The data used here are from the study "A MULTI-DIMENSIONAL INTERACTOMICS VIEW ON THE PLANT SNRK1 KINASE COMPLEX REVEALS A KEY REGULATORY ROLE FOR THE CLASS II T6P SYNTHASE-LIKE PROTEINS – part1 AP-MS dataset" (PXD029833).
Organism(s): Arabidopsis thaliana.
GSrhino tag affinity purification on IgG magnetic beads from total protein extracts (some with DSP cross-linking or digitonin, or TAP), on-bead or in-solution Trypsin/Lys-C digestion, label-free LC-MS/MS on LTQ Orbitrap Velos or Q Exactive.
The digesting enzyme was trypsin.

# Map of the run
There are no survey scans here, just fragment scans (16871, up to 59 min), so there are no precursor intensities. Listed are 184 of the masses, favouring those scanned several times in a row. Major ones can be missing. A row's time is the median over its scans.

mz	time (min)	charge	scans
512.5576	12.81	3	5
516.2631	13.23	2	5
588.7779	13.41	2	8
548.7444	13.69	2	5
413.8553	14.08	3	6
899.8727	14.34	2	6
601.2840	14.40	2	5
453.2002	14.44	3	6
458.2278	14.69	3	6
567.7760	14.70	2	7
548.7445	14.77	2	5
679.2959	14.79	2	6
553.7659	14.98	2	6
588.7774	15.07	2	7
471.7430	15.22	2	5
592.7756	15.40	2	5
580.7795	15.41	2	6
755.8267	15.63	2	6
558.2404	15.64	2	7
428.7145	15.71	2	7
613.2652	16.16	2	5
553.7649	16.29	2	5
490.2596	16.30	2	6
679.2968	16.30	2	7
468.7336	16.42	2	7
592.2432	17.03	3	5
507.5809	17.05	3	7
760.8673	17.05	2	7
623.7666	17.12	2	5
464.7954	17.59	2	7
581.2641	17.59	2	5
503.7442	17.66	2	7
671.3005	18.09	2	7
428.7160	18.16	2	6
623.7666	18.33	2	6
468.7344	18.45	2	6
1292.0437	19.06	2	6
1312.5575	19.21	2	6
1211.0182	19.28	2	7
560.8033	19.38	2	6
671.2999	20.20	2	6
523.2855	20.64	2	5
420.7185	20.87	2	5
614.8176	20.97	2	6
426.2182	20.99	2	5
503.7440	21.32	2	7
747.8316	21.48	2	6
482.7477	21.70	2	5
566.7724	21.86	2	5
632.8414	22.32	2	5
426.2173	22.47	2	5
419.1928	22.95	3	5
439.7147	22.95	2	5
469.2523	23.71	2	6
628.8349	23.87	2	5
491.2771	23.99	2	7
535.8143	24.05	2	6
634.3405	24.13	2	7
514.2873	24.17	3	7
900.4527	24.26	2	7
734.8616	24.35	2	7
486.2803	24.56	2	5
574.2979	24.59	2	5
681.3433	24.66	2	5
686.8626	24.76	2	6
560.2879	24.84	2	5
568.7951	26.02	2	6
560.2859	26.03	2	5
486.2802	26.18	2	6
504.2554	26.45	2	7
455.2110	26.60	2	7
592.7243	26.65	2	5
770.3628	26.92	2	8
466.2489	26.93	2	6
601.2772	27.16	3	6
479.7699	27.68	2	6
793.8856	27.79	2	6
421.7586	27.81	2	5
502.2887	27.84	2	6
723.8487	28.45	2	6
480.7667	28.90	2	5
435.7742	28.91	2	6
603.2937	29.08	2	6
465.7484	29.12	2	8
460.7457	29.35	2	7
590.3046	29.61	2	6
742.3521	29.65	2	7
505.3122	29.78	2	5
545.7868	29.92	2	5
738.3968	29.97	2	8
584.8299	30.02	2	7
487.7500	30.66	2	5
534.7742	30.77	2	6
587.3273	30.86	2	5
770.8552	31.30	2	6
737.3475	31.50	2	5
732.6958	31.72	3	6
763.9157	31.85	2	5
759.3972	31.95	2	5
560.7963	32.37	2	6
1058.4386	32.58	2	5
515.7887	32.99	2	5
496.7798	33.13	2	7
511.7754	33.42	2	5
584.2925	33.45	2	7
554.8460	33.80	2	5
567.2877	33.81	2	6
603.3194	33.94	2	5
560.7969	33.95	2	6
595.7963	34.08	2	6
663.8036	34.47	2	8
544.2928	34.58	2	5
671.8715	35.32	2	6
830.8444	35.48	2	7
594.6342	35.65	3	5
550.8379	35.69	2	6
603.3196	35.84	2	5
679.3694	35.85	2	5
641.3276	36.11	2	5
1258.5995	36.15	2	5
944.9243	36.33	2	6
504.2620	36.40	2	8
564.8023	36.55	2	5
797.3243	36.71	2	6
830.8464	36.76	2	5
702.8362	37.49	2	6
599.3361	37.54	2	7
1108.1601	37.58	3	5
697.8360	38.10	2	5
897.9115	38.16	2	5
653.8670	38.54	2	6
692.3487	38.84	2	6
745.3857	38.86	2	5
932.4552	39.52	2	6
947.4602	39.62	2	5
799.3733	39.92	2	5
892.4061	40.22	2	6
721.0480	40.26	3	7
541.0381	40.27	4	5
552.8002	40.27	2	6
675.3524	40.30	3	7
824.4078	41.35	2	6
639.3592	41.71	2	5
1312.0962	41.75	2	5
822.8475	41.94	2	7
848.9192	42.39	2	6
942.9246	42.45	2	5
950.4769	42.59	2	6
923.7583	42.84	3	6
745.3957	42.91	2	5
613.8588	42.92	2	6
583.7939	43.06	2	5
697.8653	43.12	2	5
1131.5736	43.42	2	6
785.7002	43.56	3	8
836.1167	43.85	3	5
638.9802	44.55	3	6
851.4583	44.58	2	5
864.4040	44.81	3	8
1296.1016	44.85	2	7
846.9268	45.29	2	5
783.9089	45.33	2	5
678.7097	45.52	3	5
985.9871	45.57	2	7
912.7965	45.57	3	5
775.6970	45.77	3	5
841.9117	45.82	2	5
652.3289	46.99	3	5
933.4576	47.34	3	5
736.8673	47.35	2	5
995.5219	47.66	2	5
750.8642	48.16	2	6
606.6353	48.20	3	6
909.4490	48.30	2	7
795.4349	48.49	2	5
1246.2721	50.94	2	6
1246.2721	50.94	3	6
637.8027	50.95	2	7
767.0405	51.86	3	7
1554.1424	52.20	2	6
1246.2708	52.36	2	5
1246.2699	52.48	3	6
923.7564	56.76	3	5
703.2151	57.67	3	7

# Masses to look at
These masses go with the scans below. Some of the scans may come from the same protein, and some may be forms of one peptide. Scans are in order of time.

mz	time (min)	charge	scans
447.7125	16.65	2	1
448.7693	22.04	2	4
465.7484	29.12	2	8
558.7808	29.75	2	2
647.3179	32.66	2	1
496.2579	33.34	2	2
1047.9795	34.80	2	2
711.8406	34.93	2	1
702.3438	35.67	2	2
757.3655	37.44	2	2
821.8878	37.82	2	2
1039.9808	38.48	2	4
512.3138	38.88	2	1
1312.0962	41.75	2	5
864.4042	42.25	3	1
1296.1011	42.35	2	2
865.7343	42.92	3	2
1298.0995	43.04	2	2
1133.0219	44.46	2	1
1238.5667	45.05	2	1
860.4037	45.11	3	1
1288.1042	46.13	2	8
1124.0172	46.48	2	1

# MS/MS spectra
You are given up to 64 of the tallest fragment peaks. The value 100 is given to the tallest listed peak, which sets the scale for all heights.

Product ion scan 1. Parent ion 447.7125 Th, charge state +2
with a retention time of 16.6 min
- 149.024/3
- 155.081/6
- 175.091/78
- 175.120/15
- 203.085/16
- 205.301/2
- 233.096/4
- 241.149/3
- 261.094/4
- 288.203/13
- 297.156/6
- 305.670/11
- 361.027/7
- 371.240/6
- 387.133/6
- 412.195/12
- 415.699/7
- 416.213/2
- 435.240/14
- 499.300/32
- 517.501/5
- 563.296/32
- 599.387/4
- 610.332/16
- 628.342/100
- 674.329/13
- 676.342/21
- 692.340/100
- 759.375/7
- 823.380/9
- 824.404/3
First choice: AMEQM[+15.9949]LR 99%
Protein: Probable alpha,alpha-trehalose-phosphate synthase [UDP-forming] 7 (TPS7, Q9LMI0)
Assigned peaks:
628.342 y5-CH4SO
692.340 y5
175.091 a2
499.300 y4-CH4SO
563.296 y4
203.085 b2
175.120 y1
435.240 y3
288.203 y2
674.329 y5-H2O
412.195 y6²⁺
823.380 y6
371.240 y3-CH4SO

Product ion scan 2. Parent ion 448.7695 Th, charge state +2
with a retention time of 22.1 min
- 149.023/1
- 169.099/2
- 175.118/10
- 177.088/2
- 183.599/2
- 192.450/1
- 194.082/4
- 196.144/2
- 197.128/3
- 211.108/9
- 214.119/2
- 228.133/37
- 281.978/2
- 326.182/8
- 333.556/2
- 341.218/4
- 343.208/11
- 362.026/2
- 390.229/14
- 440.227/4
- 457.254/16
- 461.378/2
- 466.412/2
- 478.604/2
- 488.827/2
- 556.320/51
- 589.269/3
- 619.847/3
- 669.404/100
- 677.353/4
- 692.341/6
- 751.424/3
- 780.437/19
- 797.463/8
First choice: VQIVNPAR 99%
Protein: Probable alpha,alpha-trehalose-phosphate synthase [UDP-forming] 7 (TPS7, Q9LMI0) (or a close relative)
Assigned peaks:
669.404 y6
556.320 y5
228.133 b2
780.437 y7-NH3
457.254 y4
343.208 y3
175.118 y1
211.108 b2-NH3
326.182 y3-NH3
797.463 y7
341.218 b3
440.227 y4-NH3
214.119 internal-VN
169.099 internal-PA

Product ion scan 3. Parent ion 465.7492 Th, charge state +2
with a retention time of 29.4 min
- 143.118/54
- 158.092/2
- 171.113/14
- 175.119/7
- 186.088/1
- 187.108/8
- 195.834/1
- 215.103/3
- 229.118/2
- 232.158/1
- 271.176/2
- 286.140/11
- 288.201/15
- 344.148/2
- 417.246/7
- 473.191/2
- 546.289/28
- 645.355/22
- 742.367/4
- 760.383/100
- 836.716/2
First choice: GIDVEEIR 99%
Protein: Probable alpha,alpha-trehalose-phosphate synthase [UDP-forming] 7 (TPS7, Q9LMI0)
Assigned peaks:
760.383 y6
143.118 a2
546.289 y4
645.355 y5
288.201 y2
171.113 b2
286.140 b3
187.108 internal-DV-CO
417.246 y3
175.119 y1
742.367 y6-H2O
215.103 internal-DV
344.148 internal-DVE
229.118 internal-ID
271.176 y2-NH3
473.191 internal-DVEE
158.092 y1-NH3

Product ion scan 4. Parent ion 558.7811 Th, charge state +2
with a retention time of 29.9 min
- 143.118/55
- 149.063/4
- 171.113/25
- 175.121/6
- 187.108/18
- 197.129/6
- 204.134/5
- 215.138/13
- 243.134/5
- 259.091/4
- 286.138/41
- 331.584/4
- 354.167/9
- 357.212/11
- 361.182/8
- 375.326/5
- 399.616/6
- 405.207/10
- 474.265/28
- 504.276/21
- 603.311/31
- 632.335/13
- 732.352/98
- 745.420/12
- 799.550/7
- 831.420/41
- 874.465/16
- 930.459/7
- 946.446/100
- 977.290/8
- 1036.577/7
Against scan 3, this peptide measures about 186.06 Da heavier. The peaks in common include scan 3's b2 and b3. Moved by the same mass: scan 3's y1 to 361.182 (y3 here), y2 to 474.265 (y4 here), y3 to 603.311 (y5 here), y4 to 732.352 (y6 here), y5 to 831.420 (y7 here).
First choice: GIDVEEIRGE 99%
Protein: Probable alpha,alpha-trehalose-phosphate synthase [UDP-forming] 7 (TPS7, Q9LMI0)
Assigned peaks:
946.446 y8
732.352 y6
143.118 a2
286.138 b3
831.420 y7
603.311 y5
474.265 y4
171.113 b2
215.138 internal-EI-CO
361.182 y3
243.134 internal-EI
259.091 internal-EE

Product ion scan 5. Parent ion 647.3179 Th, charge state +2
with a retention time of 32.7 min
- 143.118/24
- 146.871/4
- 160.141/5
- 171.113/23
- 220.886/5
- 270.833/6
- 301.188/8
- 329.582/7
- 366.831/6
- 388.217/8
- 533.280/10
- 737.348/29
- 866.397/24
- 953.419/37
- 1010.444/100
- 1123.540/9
First choice: GLLGSESDFSGPK 99%
Protein: Probable alpha,alpha-trehalose-phosphate synthase [UDP-forming] 7 (TPS7, Q9LMI0)
Assigned peaks:
1010.444 y10
953.419 y9
737.348 y7
866.397 y8
143.118 a2
171.113 b2
1123.540 y11
301.188 y3
388.217 y4

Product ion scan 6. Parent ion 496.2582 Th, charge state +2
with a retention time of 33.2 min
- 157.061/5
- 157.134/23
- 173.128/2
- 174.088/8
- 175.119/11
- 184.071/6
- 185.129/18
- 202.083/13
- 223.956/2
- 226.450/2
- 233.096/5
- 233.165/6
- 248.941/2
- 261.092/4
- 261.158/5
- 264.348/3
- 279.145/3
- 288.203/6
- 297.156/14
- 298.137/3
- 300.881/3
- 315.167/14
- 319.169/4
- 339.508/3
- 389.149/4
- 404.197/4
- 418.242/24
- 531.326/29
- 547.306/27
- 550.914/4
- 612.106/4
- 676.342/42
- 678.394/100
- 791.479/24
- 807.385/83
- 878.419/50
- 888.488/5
First choice: LAMEQMLR 99%
Protein: Probable alpha,alpha-trehalose-phosphate synthase [UDP-forming] 7 (TPS7, Q9LMI0)
Assigned peaks:
807.385 y6
878.419 y7
676.342 y5
547.306 y4
157.134 a2
185.129 b2
175.119 y1
288.203 y2
233.096 internal-ME-CO
404.197 y6²⁺
389.149 internal-MEQ
261.092 internal-ME

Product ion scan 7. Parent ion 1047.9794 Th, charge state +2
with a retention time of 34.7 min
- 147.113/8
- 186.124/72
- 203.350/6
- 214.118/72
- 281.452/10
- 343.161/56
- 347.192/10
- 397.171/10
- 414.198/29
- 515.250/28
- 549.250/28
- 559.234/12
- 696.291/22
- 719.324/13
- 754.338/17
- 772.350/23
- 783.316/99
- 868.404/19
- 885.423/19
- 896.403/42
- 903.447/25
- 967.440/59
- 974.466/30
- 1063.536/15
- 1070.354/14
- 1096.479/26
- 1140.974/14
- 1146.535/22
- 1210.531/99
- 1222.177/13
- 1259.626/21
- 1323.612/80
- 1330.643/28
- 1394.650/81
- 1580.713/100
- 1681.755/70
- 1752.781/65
First choice: NVEATGEALNEALSM[+15.9949]SDAEK 99%
Protein: Probable alpha,alpha-trehalose-phosphate synthase [UDP-forming] 7 (TPS7, Q9LMI0)
Assigned peaks:
1580.713 y15
1210.531 y11
783.316 y7
1394.650 y13
1323.612 y12
186.124 a2
214.118 b2
1681.755 y16
1752.781 y17
967.440 y9
343.161 b3
896.403 y8
414.198 b4
1330.643 y13-CH4SO
549.250 y5
515.250 b5
1096.479 y10
903.447 y9-CH4SO
772.350 b8
1146.535 y11-CH4SO
696.291 y6
885.423 b9
868.404 b9-NH3
754.338 b8-H2O
719.324 y7-CH4SO
397.171 b4-NH3
347.192 y3
147.113 y1

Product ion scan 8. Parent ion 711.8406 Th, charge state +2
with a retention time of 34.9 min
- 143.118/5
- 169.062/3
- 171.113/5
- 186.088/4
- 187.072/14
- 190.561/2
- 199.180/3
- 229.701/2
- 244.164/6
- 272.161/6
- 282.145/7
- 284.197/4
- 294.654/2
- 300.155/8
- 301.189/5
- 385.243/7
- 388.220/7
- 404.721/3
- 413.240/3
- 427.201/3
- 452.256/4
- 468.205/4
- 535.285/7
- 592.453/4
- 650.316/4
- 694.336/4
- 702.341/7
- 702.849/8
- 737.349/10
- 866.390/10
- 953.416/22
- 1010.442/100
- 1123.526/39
Against scan 5, the neutral mass is about 129.05 Da heavier. Shared peaks include scan 5's y3, y4, y7, y8, y9, y10 and y11. Moved by the same mass: scan 5's b2 to 300.155 (b3 here).
First choice: Q[+0.9840]GLLGSESDFSGPK 98%
Protein: Probable alpha,alpha-trehalose-phosphate synthase [UDP-forming] 7 (TPS7, Q9LMI0)
Assigned peaks:
1010.442 y10
1123.526 y11
953.416 y9
187.072 b2
737.349 y7
866.390 y8
300.155 b3
388.220 y4
535.285 y5
282.145 b3-H2O
385.243 a4
272.161 a3
244.164 y2
143.118 internal-GL-CO
171.113 internal-GL
301.189 y3
650.316 y6
284.197 internal-GLL
452.256 b5-H2O
468.205 y9-H2O²⁺
169.062 b2-H2O
413.240 b4

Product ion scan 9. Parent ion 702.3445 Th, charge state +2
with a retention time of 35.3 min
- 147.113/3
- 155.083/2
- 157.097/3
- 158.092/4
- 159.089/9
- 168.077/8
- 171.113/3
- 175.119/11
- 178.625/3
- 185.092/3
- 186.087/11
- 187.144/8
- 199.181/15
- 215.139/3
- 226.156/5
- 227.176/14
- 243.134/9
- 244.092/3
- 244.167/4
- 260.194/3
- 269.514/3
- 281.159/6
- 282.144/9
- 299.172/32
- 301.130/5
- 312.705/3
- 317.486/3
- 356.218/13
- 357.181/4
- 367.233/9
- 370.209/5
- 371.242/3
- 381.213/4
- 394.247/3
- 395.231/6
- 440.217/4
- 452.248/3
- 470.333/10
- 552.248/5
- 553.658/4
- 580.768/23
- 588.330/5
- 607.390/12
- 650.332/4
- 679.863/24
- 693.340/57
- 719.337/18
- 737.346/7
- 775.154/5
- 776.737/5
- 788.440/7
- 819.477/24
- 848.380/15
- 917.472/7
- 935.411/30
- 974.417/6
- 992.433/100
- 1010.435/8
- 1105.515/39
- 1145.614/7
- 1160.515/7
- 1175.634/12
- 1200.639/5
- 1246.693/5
First choice: no reliable match

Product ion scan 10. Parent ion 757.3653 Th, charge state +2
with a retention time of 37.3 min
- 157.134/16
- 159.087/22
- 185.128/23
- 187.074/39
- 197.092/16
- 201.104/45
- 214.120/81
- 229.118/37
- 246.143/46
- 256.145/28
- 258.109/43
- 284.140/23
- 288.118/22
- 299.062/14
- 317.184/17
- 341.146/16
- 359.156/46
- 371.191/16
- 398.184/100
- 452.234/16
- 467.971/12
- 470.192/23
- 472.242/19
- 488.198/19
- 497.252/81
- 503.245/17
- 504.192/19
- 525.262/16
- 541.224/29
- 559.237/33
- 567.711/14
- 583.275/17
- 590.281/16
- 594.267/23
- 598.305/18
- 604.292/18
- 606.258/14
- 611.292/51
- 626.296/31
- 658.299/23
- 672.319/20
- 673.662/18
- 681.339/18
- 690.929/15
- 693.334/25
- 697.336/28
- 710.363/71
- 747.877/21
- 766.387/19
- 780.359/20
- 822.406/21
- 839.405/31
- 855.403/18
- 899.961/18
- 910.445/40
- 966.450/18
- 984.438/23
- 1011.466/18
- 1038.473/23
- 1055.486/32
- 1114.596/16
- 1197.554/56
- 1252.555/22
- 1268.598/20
First choice: VNPWNVEATGEALN 99%
Protein: Probable alpha,alpha-trehalose-phosphate synthase [UDP-forming] 7 (TPS7, Q9LMI0)
Assigned peaks:
398.184 internal-NPW
497.252 b4
214.120 b2
710.363 b6
1197.554 b11
611.292 b5
246.143 y2
359.156 internal-EATG
258.109 internal-GEA
910.445 b8
229.118 y2-NH3
839.405 b7
626.296 internal-PWNVE
697.336 internal-PWNVEA
693.334 b6-NH3
594.267 b5-NH3
658.299 y7-NH3
288.118 internal-TGE
1268.598 b12
604.292 y6
503.245 y5
317.184 y3
197.092 b2-NH3
371.191 internal-GEAL

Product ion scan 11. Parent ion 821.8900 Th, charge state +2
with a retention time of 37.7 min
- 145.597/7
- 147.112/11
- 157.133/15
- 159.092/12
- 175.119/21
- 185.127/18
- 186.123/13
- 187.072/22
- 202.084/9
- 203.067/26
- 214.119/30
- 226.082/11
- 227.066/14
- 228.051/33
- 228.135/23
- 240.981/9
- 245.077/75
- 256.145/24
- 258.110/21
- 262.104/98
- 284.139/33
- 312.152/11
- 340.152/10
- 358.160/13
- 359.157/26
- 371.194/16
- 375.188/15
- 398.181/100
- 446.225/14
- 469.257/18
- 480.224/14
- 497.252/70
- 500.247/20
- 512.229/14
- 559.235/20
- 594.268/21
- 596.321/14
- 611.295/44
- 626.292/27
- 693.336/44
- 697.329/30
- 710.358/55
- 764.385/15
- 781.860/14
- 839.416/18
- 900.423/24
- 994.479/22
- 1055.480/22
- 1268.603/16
Against scan 10, the neutral mass is about 129.05 Da heavier. Shared peaks include that scan's b2, b4, b5, b6 and b12. Shifted by that mass: that scan's y2 to 375.188 (y3 here), y3 to 446.225 (y4 here).
First choice: VNPWNVEATGEALNE 99%
Protein: Probable alpha,alpha-trehalose-phosphate synthase [UDP-forming] 7 (TPS7, Q9LMI0)
Assigned peaks:
398.181 internal-NPW
262.104 y2
245.077 y2-NH3
497.252 b4
710.358 b6
693.336 b6-NH3
611.295 b5
284.139 internal-PW
214.119 b2
697.329 internal-PWNVEA
626.292 internal-PWNVE
359.157 internal-EATG
256.145 internal-PW-CO
228.135 internal-LN
187.072 internal-GE
258.110 internal-GEA
594.268 b5-NH3
185.127 internal-AL
469.257 a4
371.194 internal-GEAL
1268.603 b12
375.188 y3
157.133 internal-AL-CO
446.225 y4
480.224 b4-NH3
512.229 internal-NPWN
186.123 a2
358.160 y3-NH3
159.092 W immonium

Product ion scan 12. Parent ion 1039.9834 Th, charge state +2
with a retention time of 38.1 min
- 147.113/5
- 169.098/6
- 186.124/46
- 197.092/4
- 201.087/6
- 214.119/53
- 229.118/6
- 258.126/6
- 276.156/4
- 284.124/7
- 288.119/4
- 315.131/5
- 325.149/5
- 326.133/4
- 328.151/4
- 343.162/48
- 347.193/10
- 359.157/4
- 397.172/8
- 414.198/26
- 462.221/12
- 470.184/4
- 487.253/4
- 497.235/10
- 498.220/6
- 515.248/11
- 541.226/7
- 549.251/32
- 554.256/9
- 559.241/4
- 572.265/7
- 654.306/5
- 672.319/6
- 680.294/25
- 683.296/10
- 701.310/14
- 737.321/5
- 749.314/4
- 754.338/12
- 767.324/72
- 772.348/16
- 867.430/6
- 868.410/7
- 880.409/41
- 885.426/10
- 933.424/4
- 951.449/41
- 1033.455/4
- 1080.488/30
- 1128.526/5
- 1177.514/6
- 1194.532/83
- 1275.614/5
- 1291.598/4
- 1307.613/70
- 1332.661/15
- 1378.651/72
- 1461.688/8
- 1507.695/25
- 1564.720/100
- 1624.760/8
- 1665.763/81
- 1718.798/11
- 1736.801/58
Against scan 7, this peptide measures about 15.99 Da lighter. The peaks in common include scan 7's b3, b4, b5, b8, b9, y1, y3 and y5. Moved by the same mass: scan 7's y6 to 680.294, y7 to 767.324, y8 to 880.409, y9 to 951.449, y10 to 1080.488.
First choice: NVEATGEALNEALSMSDAEK 99%
Protein: Probable alpha,alpha-trehalose-phosphate synthase [UDP-forming] 7 (TPS7, Q9LMI0)
Assigned peaks:
1564.720 y15
1194.532 y11
1665.763 y16
1378.651 y13
767.324 y7
1307.613 y12
1736.801 y17
214.119 b2
343.162 b3
186.124 a2
951.449 y9
880.409 y8
549.251 y5
1080.488 y10
414.198 b4
1507.695 y14
680.294 y6
772.348 b8
701.310 b7
462.221 y4
515.248 b5
1718.798 y17-H2O
683.296 b7-H2O
347.193 y3
497.235 b5-H2O
885.426 b9
554.256 b6-H2O
397.172 b4-NH3
572.265 b6
868.410 b9-NH3
201.087 internal-EA
229.118 internal-VE
1177.514 y11-NH3
498.220 b5-NH3
654.306 y12²⁺
315.131 internal-NEA
1128.526 b11
147.113 y1
325.149 b3-H2O
359.157 internal-EATG
197.092 b2-NH3
288.119 internal-TGE
276.156 y2
749.314 y7-H2O
487.253 a5
326.133 b3-NH3
933.424 y18²⁺

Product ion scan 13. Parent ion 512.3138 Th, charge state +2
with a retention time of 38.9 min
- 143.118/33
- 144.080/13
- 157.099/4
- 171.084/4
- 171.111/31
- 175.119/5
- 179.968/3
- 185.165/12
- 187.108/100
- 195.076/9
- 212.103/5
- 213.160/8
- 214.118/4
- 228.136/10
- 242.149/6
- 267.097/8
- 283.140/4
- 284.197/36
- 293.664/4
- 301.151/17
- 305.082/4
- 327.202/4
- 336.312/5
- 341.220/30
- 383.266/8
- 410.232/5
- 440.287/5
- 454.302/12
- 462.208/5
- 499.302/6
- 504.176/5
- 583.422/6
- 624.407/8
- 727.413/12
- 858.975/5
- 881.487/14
First choice: AVLVQIVNPA 99%
Protein: Probable alpha,alpha-trehalose-phosphate synthase [UDP-forming] 7 (TPS7, Q9LMI0)
Assigned peaks:
187.108 y2
284.197 b3
143.118 a2
171.111 b2
341.220 internal-LVQ
301.151 y3
454.302 internal-LVQI
185.165 internal-VL-CO
228.136 internal-VQ
624.407 b6
383.266 b4
213.160 internal-VL
242.149 internal-QI
212.103 internal-NP
440.287 internal-VLVQ
283.140 y3-H2O
327.202 internal-IVN
214.118 internal-VN

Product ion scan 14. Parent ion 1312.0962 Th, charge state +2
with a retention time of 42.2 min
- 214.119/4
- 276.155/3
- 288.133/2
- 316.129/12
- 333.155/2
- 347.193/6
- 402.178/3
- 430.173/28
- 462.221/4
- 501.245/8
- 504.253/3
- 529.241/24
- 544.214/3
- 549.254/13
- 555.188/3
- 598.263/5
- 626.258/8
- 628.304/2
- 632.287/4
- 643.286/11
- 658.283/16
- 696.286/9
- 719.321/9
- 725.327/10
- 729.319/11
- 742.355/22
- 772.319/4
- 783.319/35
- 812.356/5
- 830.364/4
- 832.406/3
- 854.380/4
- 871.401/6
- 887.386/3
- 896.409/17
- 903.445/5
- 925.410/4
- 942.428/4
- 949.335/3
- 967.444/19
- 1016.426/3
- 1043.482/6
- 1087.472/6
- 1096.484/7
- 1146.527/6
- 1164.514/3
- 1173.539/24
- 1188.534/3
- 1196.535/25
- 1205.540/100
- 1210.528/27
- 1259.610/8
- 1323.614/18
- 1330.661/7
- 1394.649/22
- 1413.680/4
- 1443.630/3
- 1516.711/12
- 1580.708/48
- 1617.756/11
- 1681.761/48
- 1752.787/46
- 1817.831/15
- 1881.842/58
Against scan 7, this peptide measures about 528.23 Da heavier. The peaks in common include scan 7's y9, y10, y11, y12, y13, y15, y16 and y17. Moved by the same mass: that scan's b2 to 742.355 (b6 here), b3 to 871.401 (b7 here), b4 to 942.428 (b8 here), b5 to 1043.482 (b9 here), b9 to 1413.680 (b13 here).
First choice: VNPW[+31.9898]NVEATGEALNEALSM[+15.9949]SDAEK 90%
Protein: Probable alpha,alpha-trehalose-phosphate synthase [UDP-forming] 7 (TPS7, Q9LMI0)
Assigned peaks:
1205.540 y22²⁺
1881.842 y18
1580.708 y15
1681.761 y16
1752.787 y17
783.319 y7
430.173 internal-NPW[+31.9898]
1210.528 y11
1196.535 y22-H2O²⁺
1173.539 y22-CH4SO²⁺
529.241 b4
1394.649 y13
742.355 b6
967.444 y9
1323.614 y12
896.409 y8
658.283 internal-PW[+31.9898]NVE
549.254 y5
316.129 internal-PW[+31.9898]
1516.711 y15-CH4SO
643.286 b5
1617.756 y16-CH4SO
729.319 internal-PW[+31.9898]NVEA
725.327 b6-NH3
696.286 y6
719.321 y7-CH4SO
626.258 b5-NH3
501.245 a4
1259.610 y12-CH4SO
1096.484 y10
347.193 y3
871.401 b7
1043.482 b9
1146.527 y11-CH4SO
903.445 y9-CH4SO
854.380 b7-NH3
214.119 b2
925.410 b8-NH3
942.428 b8
462.221 y4
632.287 y6-CH4SO
1413.680 b13
832.406 y8-CH4SO
544.214 internal-NPW[+31.9898]N
276.155 y2
288.133 internal-PW[+31.9898]-CO

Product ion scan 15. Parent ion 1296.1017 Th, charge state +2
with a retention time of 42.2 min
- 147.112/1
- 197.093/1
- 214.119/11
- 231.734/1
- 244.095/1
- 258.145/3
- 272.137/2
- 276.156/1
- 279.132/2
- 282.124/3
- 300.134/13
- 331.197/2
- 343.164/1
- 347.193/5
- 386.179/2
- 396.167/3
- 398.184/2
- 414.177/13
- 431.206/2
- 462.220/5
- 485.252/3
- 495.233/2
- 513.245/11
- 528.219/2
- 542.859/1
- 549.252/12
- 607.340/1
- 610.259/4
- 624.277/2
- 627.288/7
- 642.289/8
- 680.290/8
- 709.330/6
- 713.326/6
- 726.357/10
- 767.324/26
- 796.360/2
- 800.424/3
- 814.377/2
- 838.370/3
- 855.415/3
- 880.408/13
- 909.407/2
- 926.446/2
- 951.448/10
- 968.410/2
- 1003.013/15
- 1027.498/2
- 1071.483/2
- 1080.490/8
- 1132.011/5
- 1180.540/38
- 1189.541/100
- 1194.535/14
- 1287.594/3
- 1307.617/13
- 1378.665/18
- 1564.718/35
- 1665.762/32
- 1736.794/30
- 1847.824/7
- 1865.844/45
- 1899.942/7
Relative to scan 14, this peptide measures about 31.99 Da lighter. Shared peaks include that scan's b2, y2, y3, y4 and y5. Shifted by that mass, divided by the ion's charge: scan 14's y22²⁺ to 1189.541.
First choice: VNPW[+15.9949]NVEATGEALNEALSMSDAEK 70%; else VNP[+15.9949]WNVEATGEALNEALSMSDAEK 5%
Protein: Probable alpha,alpha-trehalose-phosphate synthase [UDP-forming] 7 (TPS7, Q9LMI0), if the peptide is right
Assigned peaks under the best match:
1189.541 y22²⁺
1865.844 y18
1180.540 y22-H2O²⁺
1564.718 y15
1665.762 y16
1736.794 y17
767.324 y7
1378.665 y13
1194.535 y11
300.134 internal-PW[+15.9949]
414.177 internal-NPW[+15.9949]
1307.617 y12
880.408 y8
549.252 y5
214.119 b2
513.245 b4
726.357 b6
951.448 y9
1080.490 y10
680.290 y6
642.289 internal-PW[+15.9949]NVE
627.288 b5
1847.824 y18-H2O
709.330 b6-NH3
713.326 internal-PW[+15.9949]NVEA
347.193 y3
1132.011 y21-H2O²⁺
462.220 y4
610.259 b5-NH3
1287.594 p-NH3²⁺
838.370 b7-NH3
485.252 a4
258.145 y2-H2O
495.233 b4-H2O
909.407 b8-NH3
926.446 b8
272.137 internal-PW[+15.9949]-CO
528.219 internal-NPW[+15.9949]N
343.164 internal-NVE
276.156 y2
197.093 b2-NH3
147.112 y1
244.095 internal-NE

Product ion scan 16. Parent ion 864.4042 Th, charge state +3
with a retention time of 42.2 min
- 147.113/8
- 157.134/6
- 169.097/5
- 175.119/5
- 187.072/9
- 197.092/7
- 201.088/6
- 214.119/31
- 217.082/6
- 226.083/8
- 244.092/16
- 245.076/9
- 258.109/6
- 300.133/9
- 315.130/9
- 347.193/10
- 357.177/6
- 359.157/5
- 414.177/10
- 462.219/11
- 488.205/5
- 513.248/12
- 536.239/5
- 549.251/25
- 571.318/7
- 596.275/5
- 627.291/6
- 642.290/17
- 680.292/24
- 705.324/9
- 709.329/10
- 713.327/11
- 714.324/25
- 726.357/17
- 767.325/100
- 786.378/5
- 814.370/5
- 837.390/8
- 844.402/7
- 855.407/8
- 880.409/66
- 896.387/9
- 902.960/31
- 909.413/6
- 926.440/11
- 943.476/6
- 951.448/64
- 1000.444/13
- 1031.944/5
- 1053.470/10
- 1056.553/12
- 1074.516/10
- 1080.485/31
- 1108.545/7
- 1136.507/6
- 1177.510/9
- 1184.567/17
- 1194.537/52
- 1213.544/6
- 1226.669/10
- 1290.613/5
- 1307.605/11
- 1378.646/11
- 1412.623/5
Against scan 14, the neutral mass is about 31.99 Da lighter. Shared peaks include that scan's b2, y3, y4 and y5.
First choice: VNPW[+15.9949]NVEATGEALNEALSMSDAEK 70%; else VNP[+15.9949]WNVEATGEALNEALSMSDAEK 5%
Protein: Probable alpha,alpha-trehalose-phosphate synthase [UDP-forming] 7 (TPS7, Q9LMI0), if the peptide is right
Assigned peaks under the best match:
767.325 y7
880.409 y8
951.448 y9
1194.537 y11
1080.485 y10
214.119 b2
549.251 y5
680.292 y6
642.290 internal-PW[+15.9949]NVE
726.357 b6
244.092 internal-NE
513.248 b4
462.219 y4
1307.605 y12
926.440 b8
1378.646 y13
713.327 internal-PW[+15.9949]NVEA
347.193 y3
414.177 internal-NPW[+15.9949]
709.329 b6-NH3
300.133 internal-PW[+15.9949]
1177.510 y11-NH3
315.130 internal-NEA
187.072 internal-GE
147.113 y1
837.390 b7-H2O
855.407 b7
226.083 internal-NE-H2O
197.092 b2-NH3
357.177 internal-LNE
627.291 b5
1213.544 b11
201.088 internal-EA
909.413 b8-NH3
258.109 internal-GEA
359.157 internal-EATG

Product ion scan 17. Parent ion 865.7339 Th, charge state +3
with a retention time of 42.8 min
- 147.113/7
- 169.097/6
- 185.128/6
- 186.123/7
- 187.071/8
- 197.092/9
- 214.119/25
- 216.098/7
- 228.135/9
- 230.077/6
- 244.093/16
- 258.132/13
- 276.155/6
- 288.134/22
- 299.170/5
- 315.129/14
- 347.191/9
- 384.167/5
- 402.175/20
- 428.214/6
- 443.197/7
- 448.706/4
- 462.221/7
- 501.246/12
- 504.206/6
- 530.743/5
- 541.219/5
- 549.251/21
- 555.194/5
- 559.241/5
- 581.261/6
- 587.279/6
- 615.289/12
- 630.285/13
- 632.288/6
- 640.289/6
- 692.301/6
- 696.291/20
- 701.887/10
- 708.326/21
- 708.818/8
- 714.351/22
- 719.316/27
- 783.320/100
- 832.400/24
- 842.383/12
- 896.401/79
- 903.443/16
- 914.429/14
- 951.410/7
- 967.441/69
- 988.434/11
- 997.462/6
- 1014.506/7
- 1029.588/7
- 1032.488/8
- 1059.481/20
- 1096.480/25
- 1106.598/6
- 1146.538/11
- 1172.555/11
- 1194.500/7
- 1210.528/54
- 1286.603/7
Relative to scan 14, this peptide measures about 28.00 Da lighter. The peaks in common include that scan's y4, y5, y6, y7, y8, y9, y10 and y11. Shifted by that mass: that scan's b4 to 501.246, b5 to 615.289, b6 to 714.351, b8 to 914.429.
First choice: VNPW[+3.9949]NVEATGEALNEALSM[+15.9949]SDAEK 85%
Protein: Probable alpha,alpha-trehalose-phosphate synthase [UDP-forming] 7 (TPS7, Q9LMI0)
Assigned peaks:
783.320 y7
896.401 y8
967.441 y9
1210.528 y11
719.316 y7-CH4SO
1096.480 y10
214.119 b2
832.400 y8-CH4SO
714.351 b6
288.134 internal-PW[+3.9949]
549.251 y5
696.291 y6
402.175 internal-NPW[+3.9949]
244.093 internal-NE
903.443 y9-CH4SO
914.429 b8
315.129 internal-NEA
630.285 internal-PW[+3.9949]NVE
615.289 b5
501.246 b4
228.135 internal-LN
347.191 y3
197.092 b2-NH3
187.071 internal-GE
1032.488 y10-CH4SO
186.123 a2
147.113 y1
462.221 y4
216.098 internal-NE-CO
428.214 internal-EALN
276.155 y2
632.288 y6-CH4SO
185.128 internal-AL
299.170 internal-ALN
448.706 y8²⁺

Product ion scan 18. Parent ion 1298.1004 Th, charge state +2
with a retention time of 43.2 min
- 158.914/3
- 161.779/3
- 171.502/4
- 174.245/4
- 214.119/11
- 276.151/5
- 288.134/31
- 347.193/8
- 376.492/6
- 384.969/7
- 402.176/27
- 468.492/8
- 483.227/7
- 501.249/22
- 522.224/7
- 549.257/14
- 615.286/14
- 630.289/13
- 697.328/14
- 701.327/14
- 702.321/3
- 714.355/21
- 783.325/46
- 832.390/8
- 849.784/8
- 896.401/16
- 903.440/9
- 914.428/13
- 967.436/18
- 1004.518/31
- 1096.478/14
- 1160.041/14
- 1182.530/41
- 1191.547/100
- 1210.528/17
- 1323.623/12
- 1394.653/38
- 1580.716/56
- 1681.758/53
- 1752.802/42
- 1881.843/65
Same neutral mass as scan 17, in a different charge state and at about the same time. Shared peaks include scan 17's y2, y3, y5, y7, y8, y9, y10 and y11.
First choice: VNPW[+3.9949]NVEATGEALNEALSM[+15.9949]SDAEK 90%
Protein: Probable alpha,alpha-trehalose-phosphate synthase [UDP-forming] 7 (TPS7, Q9LMI0)
Assigned peaks:
1191.547 y22²⁺
1881.843 y18
1580.716 y15
1681.758 y16
783.325 y7
1752.802 y17
1182.530 y22-H2O²⁺
1394.653 y13
288.134 internal-PW[+3.9949]
402.176 internal-NPW[+3.9949]
501.249 b4
714.355 b6
967.436 y9
1210.528 y11
896.401 y8
615.286 b5
549.257 y5
701.327 internal-PW[+3.9949]NVEA
697.328 b6-NH3
1096.478 y10
914.428 b8
630.289 internal-PW[+3.9949]NVE
1323.623 y12
214.119 b2
903.440 y9-CH4SO
347.193 y3
832.390 y16-H2O²⁺
483.227 b4-H2O
276.151 y2

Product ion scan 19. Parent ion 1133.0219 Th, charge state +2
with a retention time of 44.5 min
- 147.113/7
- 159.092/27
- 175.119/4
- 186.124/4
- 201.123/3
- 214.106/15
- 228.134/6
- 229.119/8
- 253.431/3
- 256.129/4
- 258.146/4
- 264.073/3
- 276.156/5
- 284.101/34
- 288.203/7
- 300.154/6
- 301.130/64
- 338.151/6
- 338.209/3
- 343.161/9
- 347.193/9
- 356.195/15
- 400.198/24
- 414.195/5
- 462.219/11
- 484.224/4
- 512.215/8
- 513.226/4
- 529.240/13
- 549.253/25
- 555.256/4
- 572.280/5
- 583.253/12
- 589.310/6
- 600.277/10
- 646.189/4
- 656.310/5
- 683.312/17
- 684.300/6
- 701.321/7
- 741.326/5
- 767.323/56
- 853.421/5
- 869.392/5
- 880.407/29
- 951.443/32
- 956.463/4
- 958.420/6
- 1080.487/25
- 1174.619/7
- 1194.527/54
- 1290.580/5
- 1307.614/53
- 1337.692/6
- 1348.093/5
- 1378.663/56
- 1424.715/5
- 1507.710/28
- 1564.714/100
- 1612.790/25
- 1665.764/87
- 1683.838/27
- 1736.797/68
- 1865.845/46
Relative to scan 12, the neutral mass is about 186.08 Da heavier. The peaks in common include scan 12's y9, y10, y11, y12, y13, y15, y16 and y17. Shifted by that mass: that scan's b2 to 400.198 (b3 here), b3 to 529.240 (b4 here), b4 to 600.277 (b5 here), b5 to 701.321 (b6 here), b8 to 958.420 (b9 here).
First choice: WNVEATGEALNEALSMSDAEK 99%
Protein: Probable alpha,alpha-trehalose-phosphate synthase [UDP-forming] 7 (TPS7, Q9LMI0)
Assigned peaks:
1564.714 y15
1665.764 y16
1736.797 y17
301.130 b2
1378.663 y13
767.323 y7
1194.527 y11
1307.614 y12
1865.845 y18
284.101 b2-NH3
951.443 y9
880.407 y8
159.092 W immonium
549.253 y5
1080.487 y10
400.198 b3
683.312 b6-H2O
529.240 b4
583.253 b5-NH3
462.219 y4
600.277 b5
343.161 internal-NVE
347.193 y3
512.215 b4-NH3
229.119 internal-VE
147.113 y1
701.321 b6
684.300 b6-NH3
228.134 internal-LN
958.420 b9
300.154 internal-VEA
572.280 a5
741.326 b7-NH3
1290.580 y12-NH3
276.156 y2
414.195 internal-NVEA
258.146 y2-H2O
201.123 internal-LS

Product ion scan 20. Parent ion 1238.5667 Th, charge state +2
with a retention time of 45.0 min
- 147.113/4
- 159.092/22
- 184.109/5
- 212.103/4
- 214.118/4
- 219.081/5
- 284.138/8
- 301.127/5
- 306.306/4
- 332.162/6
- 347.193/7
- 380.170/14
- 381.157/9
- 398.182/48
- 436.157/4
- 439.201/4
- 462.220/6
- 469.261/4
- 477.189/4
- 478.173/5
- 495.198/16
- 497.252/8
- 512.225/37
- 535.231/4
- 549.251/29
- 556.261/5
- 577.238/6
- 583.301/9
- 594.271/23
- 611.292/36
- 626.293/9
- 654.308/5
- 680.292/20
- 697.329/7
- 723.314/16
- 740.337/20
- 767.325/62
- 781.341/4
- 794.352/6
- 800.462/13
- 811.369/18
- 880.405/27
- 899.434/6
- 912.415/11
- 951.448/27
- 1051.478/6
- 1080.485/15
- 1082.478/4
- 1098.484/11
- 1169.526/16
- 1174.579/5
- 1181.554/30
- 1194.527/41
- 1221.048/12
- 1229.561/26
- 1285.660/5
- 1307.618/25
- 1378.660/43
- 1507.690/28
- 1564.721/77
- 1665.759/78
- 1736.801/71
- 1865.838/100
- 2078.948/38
Against scan 19, the neutral mass is about 211.09 Da heavier. Shared peaks include scan 19's y10, y11, y12, y13, y15, y16, y17 and y18. Shifted by that mass: scan 19's b2 to 512.225 (b4 here), b3 to 611.292 (b5 here), b4 to 740.337 (b6 here), b5 to 811.369 (b7 here), b6 to 912.415 (b8 here).
First choice: NPWNVEATGEALNEALSMSDAEK 99%
Protein: Probable alpha,alpha-trehalose-phosphate synthase [UDP-forming] 7 (TPS7, Q9LMI0)
Assigned peaks:
1865.838 y18
1665.759 y16
1564.721 y15
1736.801 y17
767.325 y7
398.182 b3
1378.660 y13
1194.527 y11
2078.948 y20
512.225 b4
611.292 b5
1181.554 y22²⁺
549.251 y5
1507.690 y14
880.405 y8
951.448 y9
1229.561 p-H2O²⁺
1307.618 y12
594.271 b5-NH3
159.092 W immonium
740.337 b6
680.292 y6
811.369 b7
495.198 b4-NH3
723.314 b6-NH3
1169.526 b11
1080.485 y10
380.170 b3-H2O
1098.484 b10
912.415 b8
626.293 internal-PWNVE
583.301 a5
381.157 b3-NH3
284.138 internal-PW
497.252 internal-PWNV
347.193 y3
697.329 internal-PWNVEA
332.162 internal-LSM
794.352 b7-NH3
462.220 y4
654.308 y12²⁺
301.127 internal-WN
184.109 a2
219.081 internal-SM
147.113 y1
212.103 b2
214.118 internal-NV

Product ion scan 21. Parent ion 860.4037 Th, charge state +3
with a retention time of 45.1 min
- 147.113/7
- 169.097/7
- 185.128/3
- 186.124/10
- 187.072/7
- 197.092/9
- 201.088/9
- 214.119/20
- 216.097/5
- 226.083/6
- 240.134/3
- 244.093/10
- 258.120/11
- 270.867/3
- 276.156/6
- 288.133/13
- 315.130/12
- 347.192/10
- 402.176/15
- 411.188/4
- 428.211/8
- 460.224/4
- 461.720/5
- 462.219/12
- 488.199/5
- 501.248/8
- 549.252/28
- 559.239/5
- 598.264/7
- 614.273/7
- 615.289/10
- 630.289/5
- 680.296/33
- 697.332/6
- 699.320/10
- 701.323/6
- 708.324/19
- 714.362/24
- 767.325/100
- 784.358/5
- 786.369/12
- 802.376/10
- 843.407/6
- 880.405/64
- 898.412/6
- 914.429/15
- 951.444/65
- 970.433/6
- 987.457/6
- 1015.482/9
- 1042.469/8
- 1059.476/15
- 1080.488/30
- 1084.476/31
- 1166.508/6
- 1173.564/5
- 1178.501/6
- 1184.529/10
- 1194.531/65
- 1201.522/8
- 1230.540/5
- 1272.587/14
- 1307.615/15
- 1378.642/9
Against scan 17, the neutral mass is about 15.99 Da lighter. Recurring here: scan 17's b5, b6, b8, y1, y2, y3, y4 and y5. Shifted by that mass: scan 17's y6 to 680.296, y7 to 767.325, y8 to 880.405, y9 to 951.444, y10 to 1080.488.
First choice: VNPW[+3.9949]NVEATGEALNEALSMSDAEK 85%
Protein: Probable alpha,alpha-trehalose-phosphate synthase [UDP-forming] 7 (TPS7, Q9LMI0)
Assigned peaks:
767.325 y7
951.444 y9
1194.531 y11
880.405 y8
680.296 y6
1080.488 y10
549.252 y5
714.362 b6
214.119 b2
1307.615 y12
402.176 internal-NPW[+3.9949]
914.429 b8
1272.587 b12
288.133 internal-PW[+3.9949]
462.219 y4
315.130 internal-NEA
615.289 b5
347.192 y3
186.124 a2
244.093 internal-NE
1184.529 b11-NH3
1015.482 b9
201.088 internal-EA
197.092 b2-NH3
1378.642 y13
501.248 b4
428.211 internal-EALN
147.113 y1
187.072 internal-GE
598.264 b5-NH3
701.323 internal-PW[+3.9949]NVEA
697.332 b6-NH3
276.156 y2
226.083 internal-NE-H2O
843.407 b7
630.289 internal-PW[+3.9949]NVE
216.097 internal-NE-CO
185.128 internal-AL

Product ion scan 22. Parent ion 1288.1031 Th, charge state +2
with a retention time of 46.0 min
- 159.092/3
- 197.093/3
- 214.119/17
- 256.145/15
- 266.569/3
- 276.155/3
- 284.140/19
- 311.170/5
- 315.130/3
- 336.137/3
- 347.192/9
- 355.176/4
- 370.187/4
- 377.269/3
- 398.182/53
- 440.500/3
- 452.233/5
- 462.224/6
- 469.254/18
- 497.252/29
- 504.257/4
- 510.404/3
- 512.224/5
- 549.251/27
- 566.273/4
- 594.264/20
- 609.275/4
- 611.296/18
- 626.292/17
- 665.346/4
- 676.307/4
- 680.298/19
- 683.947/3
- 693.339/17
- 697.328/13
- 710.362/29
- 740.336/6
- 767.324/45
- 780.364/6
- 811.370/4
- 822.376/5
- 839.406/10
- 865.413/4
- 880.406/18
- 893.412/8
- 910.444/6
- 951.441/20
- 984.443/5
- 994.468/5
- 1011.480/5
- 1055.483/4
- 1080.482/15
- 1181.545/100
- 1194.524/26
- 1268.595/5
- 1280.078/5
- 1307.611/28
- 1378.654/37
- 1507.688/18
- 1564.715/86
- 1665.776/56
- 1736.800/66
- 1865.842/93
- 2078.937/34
Against scan 21, the neutral mass is about 4.00 Da lighter. Shared peaks include scan 21's y6, y7, y8, y9, y10, y11, y12 and y13. Shifted by that mass: that scan's b4 to 497.252, b5 to 611.296, b6 to 710.362, b7 to 839.406, b8 to 910.444.
First choice: VNPWNVEATGEALNEALSMSDAEK 99%
Protein: Probable alpha,alpha-trehalose-phosphate synthase [UDP-forming] 7 (TPS7, Q9LMI0)
Assigned peaks:
1181.545 y22²⁺
1865.842 y18
1564.715 y15
1736.800 y17
1665.776 y16
398.182 internal-NPW
767.324 y7
1378.654 y13
2078.937 y20
497.252 b4
710.362 b6
1307.611 y12
549.251 y5
1194.524 y11
951.441 y9
594.264 b5-NH3
680.298 y6
284.140 internal-PW
880.406 y8
469.254 a4
611.296 b5
1507.688 y14
214.119 b2
693.339 b6-NH3
626.292 internal-PWNVE
1080.482 y10
256.145 internal-PW-CO
697.328 internal-PWNVEA
839.406 b7
347.192 y3
893.412 b8-NH3
910.444 b8
462.224 y4
994.468 b9-NH3
512.224 internal-NPWN
311.170 b3
1268.595 b12
1011.480 b9
822.376 b7-NH3
276.155 y2
159.092 W immonium
197.093 b2-NH3
315.130 internal-NEA

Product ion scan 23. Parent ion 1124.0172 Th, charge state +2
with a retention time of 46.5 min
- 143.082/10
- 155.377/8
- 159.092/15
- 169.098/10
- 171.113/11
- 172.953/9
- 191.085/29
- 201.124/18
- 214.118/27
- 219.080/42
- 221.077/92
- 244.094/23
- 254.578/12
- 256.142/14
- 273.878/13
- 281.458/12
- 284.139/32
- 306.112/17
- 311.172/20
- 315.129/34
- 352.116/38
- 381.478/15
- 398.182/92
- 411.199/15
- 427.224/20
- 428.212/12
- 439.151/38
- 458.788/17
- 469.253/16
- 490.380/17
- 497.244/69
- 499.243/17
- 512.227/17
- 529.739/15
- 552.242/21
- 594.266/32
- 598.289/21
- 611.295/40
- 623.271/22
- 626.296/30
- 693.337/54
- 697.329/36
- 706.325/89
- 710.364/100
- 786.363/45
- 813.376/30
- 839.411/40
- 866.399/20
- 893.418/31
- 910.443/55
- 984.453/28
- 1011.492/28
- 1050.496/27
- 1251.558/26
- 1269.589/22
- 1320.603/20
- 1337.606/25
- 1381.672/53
Relative to scan 22, the neutral mass is about 328.17 Da lighter. The peaks in common include that scan's b2, b3, b4, b5, b6, b7, b8 and b9. Moved by the same mass: scan 22's y5 to 221.077 (y2 here), y6 to 352.116 (y3 here), y7 to 439.151 (y4 here), y8 to 552.242 (y5 here), y9 to 623.271 (y6 here).
First choice: VNPWNVEATGEALNEALSMSD 99%
Protein: Probable alpha,alpha-trehalose-phosphate synthase [UDP-forming] 7 (TPS7, Q9LMI0)
Assigned peaks:
710.364 b6
398.182 internal-NPW
221.077 y2
497.244 b4
910.443 b8
693.337 b6-NH3
1381.672 b13
219.080 internal-SM
839.411 b7
611.295 b5
439.151 y4
352.116 y3
697.329 internal-PWNVEA
315.129 internal-NEA
594.266 b5-NH3
284.139 internal-PW
893.418 b8-NH3
626.296 internal-PWNVE
191.085 internal-SM-CO
1011.492 b9
214.118 b2
1251.558 b12-NH3
1337.606 y13
244.094 internal-NE
623.271 y6
552.242 y5
311.172 b3
201.124 internal-LS
512.227 internal-NPWN
306.112 internal-SMS
159.092 W immonium
428.212 internal-EALN

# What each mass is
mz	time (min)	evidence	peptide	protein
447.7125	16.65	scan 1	AMEQM[+15.9949]LR	TPS7
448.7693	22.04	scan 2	VQIVNPAR	TPS7 (or a close relative)
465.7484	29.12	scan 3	GIDVEEIR	TPS7
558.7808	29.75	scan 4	GIDVEEIRGE	TPS7
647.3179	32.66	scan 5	GLLGSESDFSGPK	TPS7
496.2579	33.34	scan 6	LAMEQMLR	TPS7
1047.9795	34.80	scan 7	NVEATGEALNEALSM[+15.9949]SDAEK	TPS7
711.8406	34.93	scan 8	Q[+0.9840]GLLGSESDFSGPK	TPS7
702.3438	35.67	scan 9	unlabelled	-
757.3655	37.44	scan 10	VNPWNVEATGEALN	TPS7
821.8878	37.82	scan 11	VNPWNVEATGEALNE	TPS7
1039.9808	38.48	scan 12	NVEATGEALNEALSMSDAEK	TPS7
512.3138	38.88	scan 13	AVLVQIVNPA	TPS7
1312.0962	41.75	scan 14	VNPW[+31.9898]NVEATGEALNEALSM[+15.9949]SDAEK	TPS7
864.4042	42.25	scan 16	VNPW[+15.9949]NVEATGEALNEALSMSDAEK (uncertain)	TPS7, if the peptide is right
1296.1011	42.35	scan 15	VNPW[+15.9949]NVEATGEALNEALSMSDAEK (uncertain)	TPS7, if the peptide is right
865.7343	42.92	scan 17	VNPW[+3.9949]NVEATGEALNEALSM[+15.9949]SDAEK	TPS7
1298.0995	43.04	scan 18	VNPW[+3.9949]NVEATGEALNEALSM[+15.9949]SDAEK	TPS7
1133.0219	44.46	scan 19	WNVEATGEALNEALSMSDAEK	TPS7
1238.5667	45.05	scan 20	NPWNVEATGEALNEALSMSDAEK	TPS7
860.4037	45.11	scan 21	VNPW[+3.9949]NVEATGEALNEALSMSDAEK	TPS7
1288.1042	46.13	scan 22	VNPWNVEATGEALNEALSMSDAEK	TPS7
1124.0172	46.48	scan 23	VNPWNVEATGEALNEALSMSD	TPS7

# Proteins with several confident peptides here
- Scans 1, 2, 3, 4, 5, 6, 7, 8, 10, 11, 12, 13, 14, 17, 18, 19, 20, 21, 22 and 23: 15 peptides of Probable alpha,alpha-trehalose-phosphate synthase [UDP-forming] 7 (TPS7, Q9LMI0). These scans cover residues 352-359, 368-378, 381-390, 453-466 and 488-511 of its 851 residues. 1 of the peptides could also come from a close relative. Scans 15 and 16 may belong here too.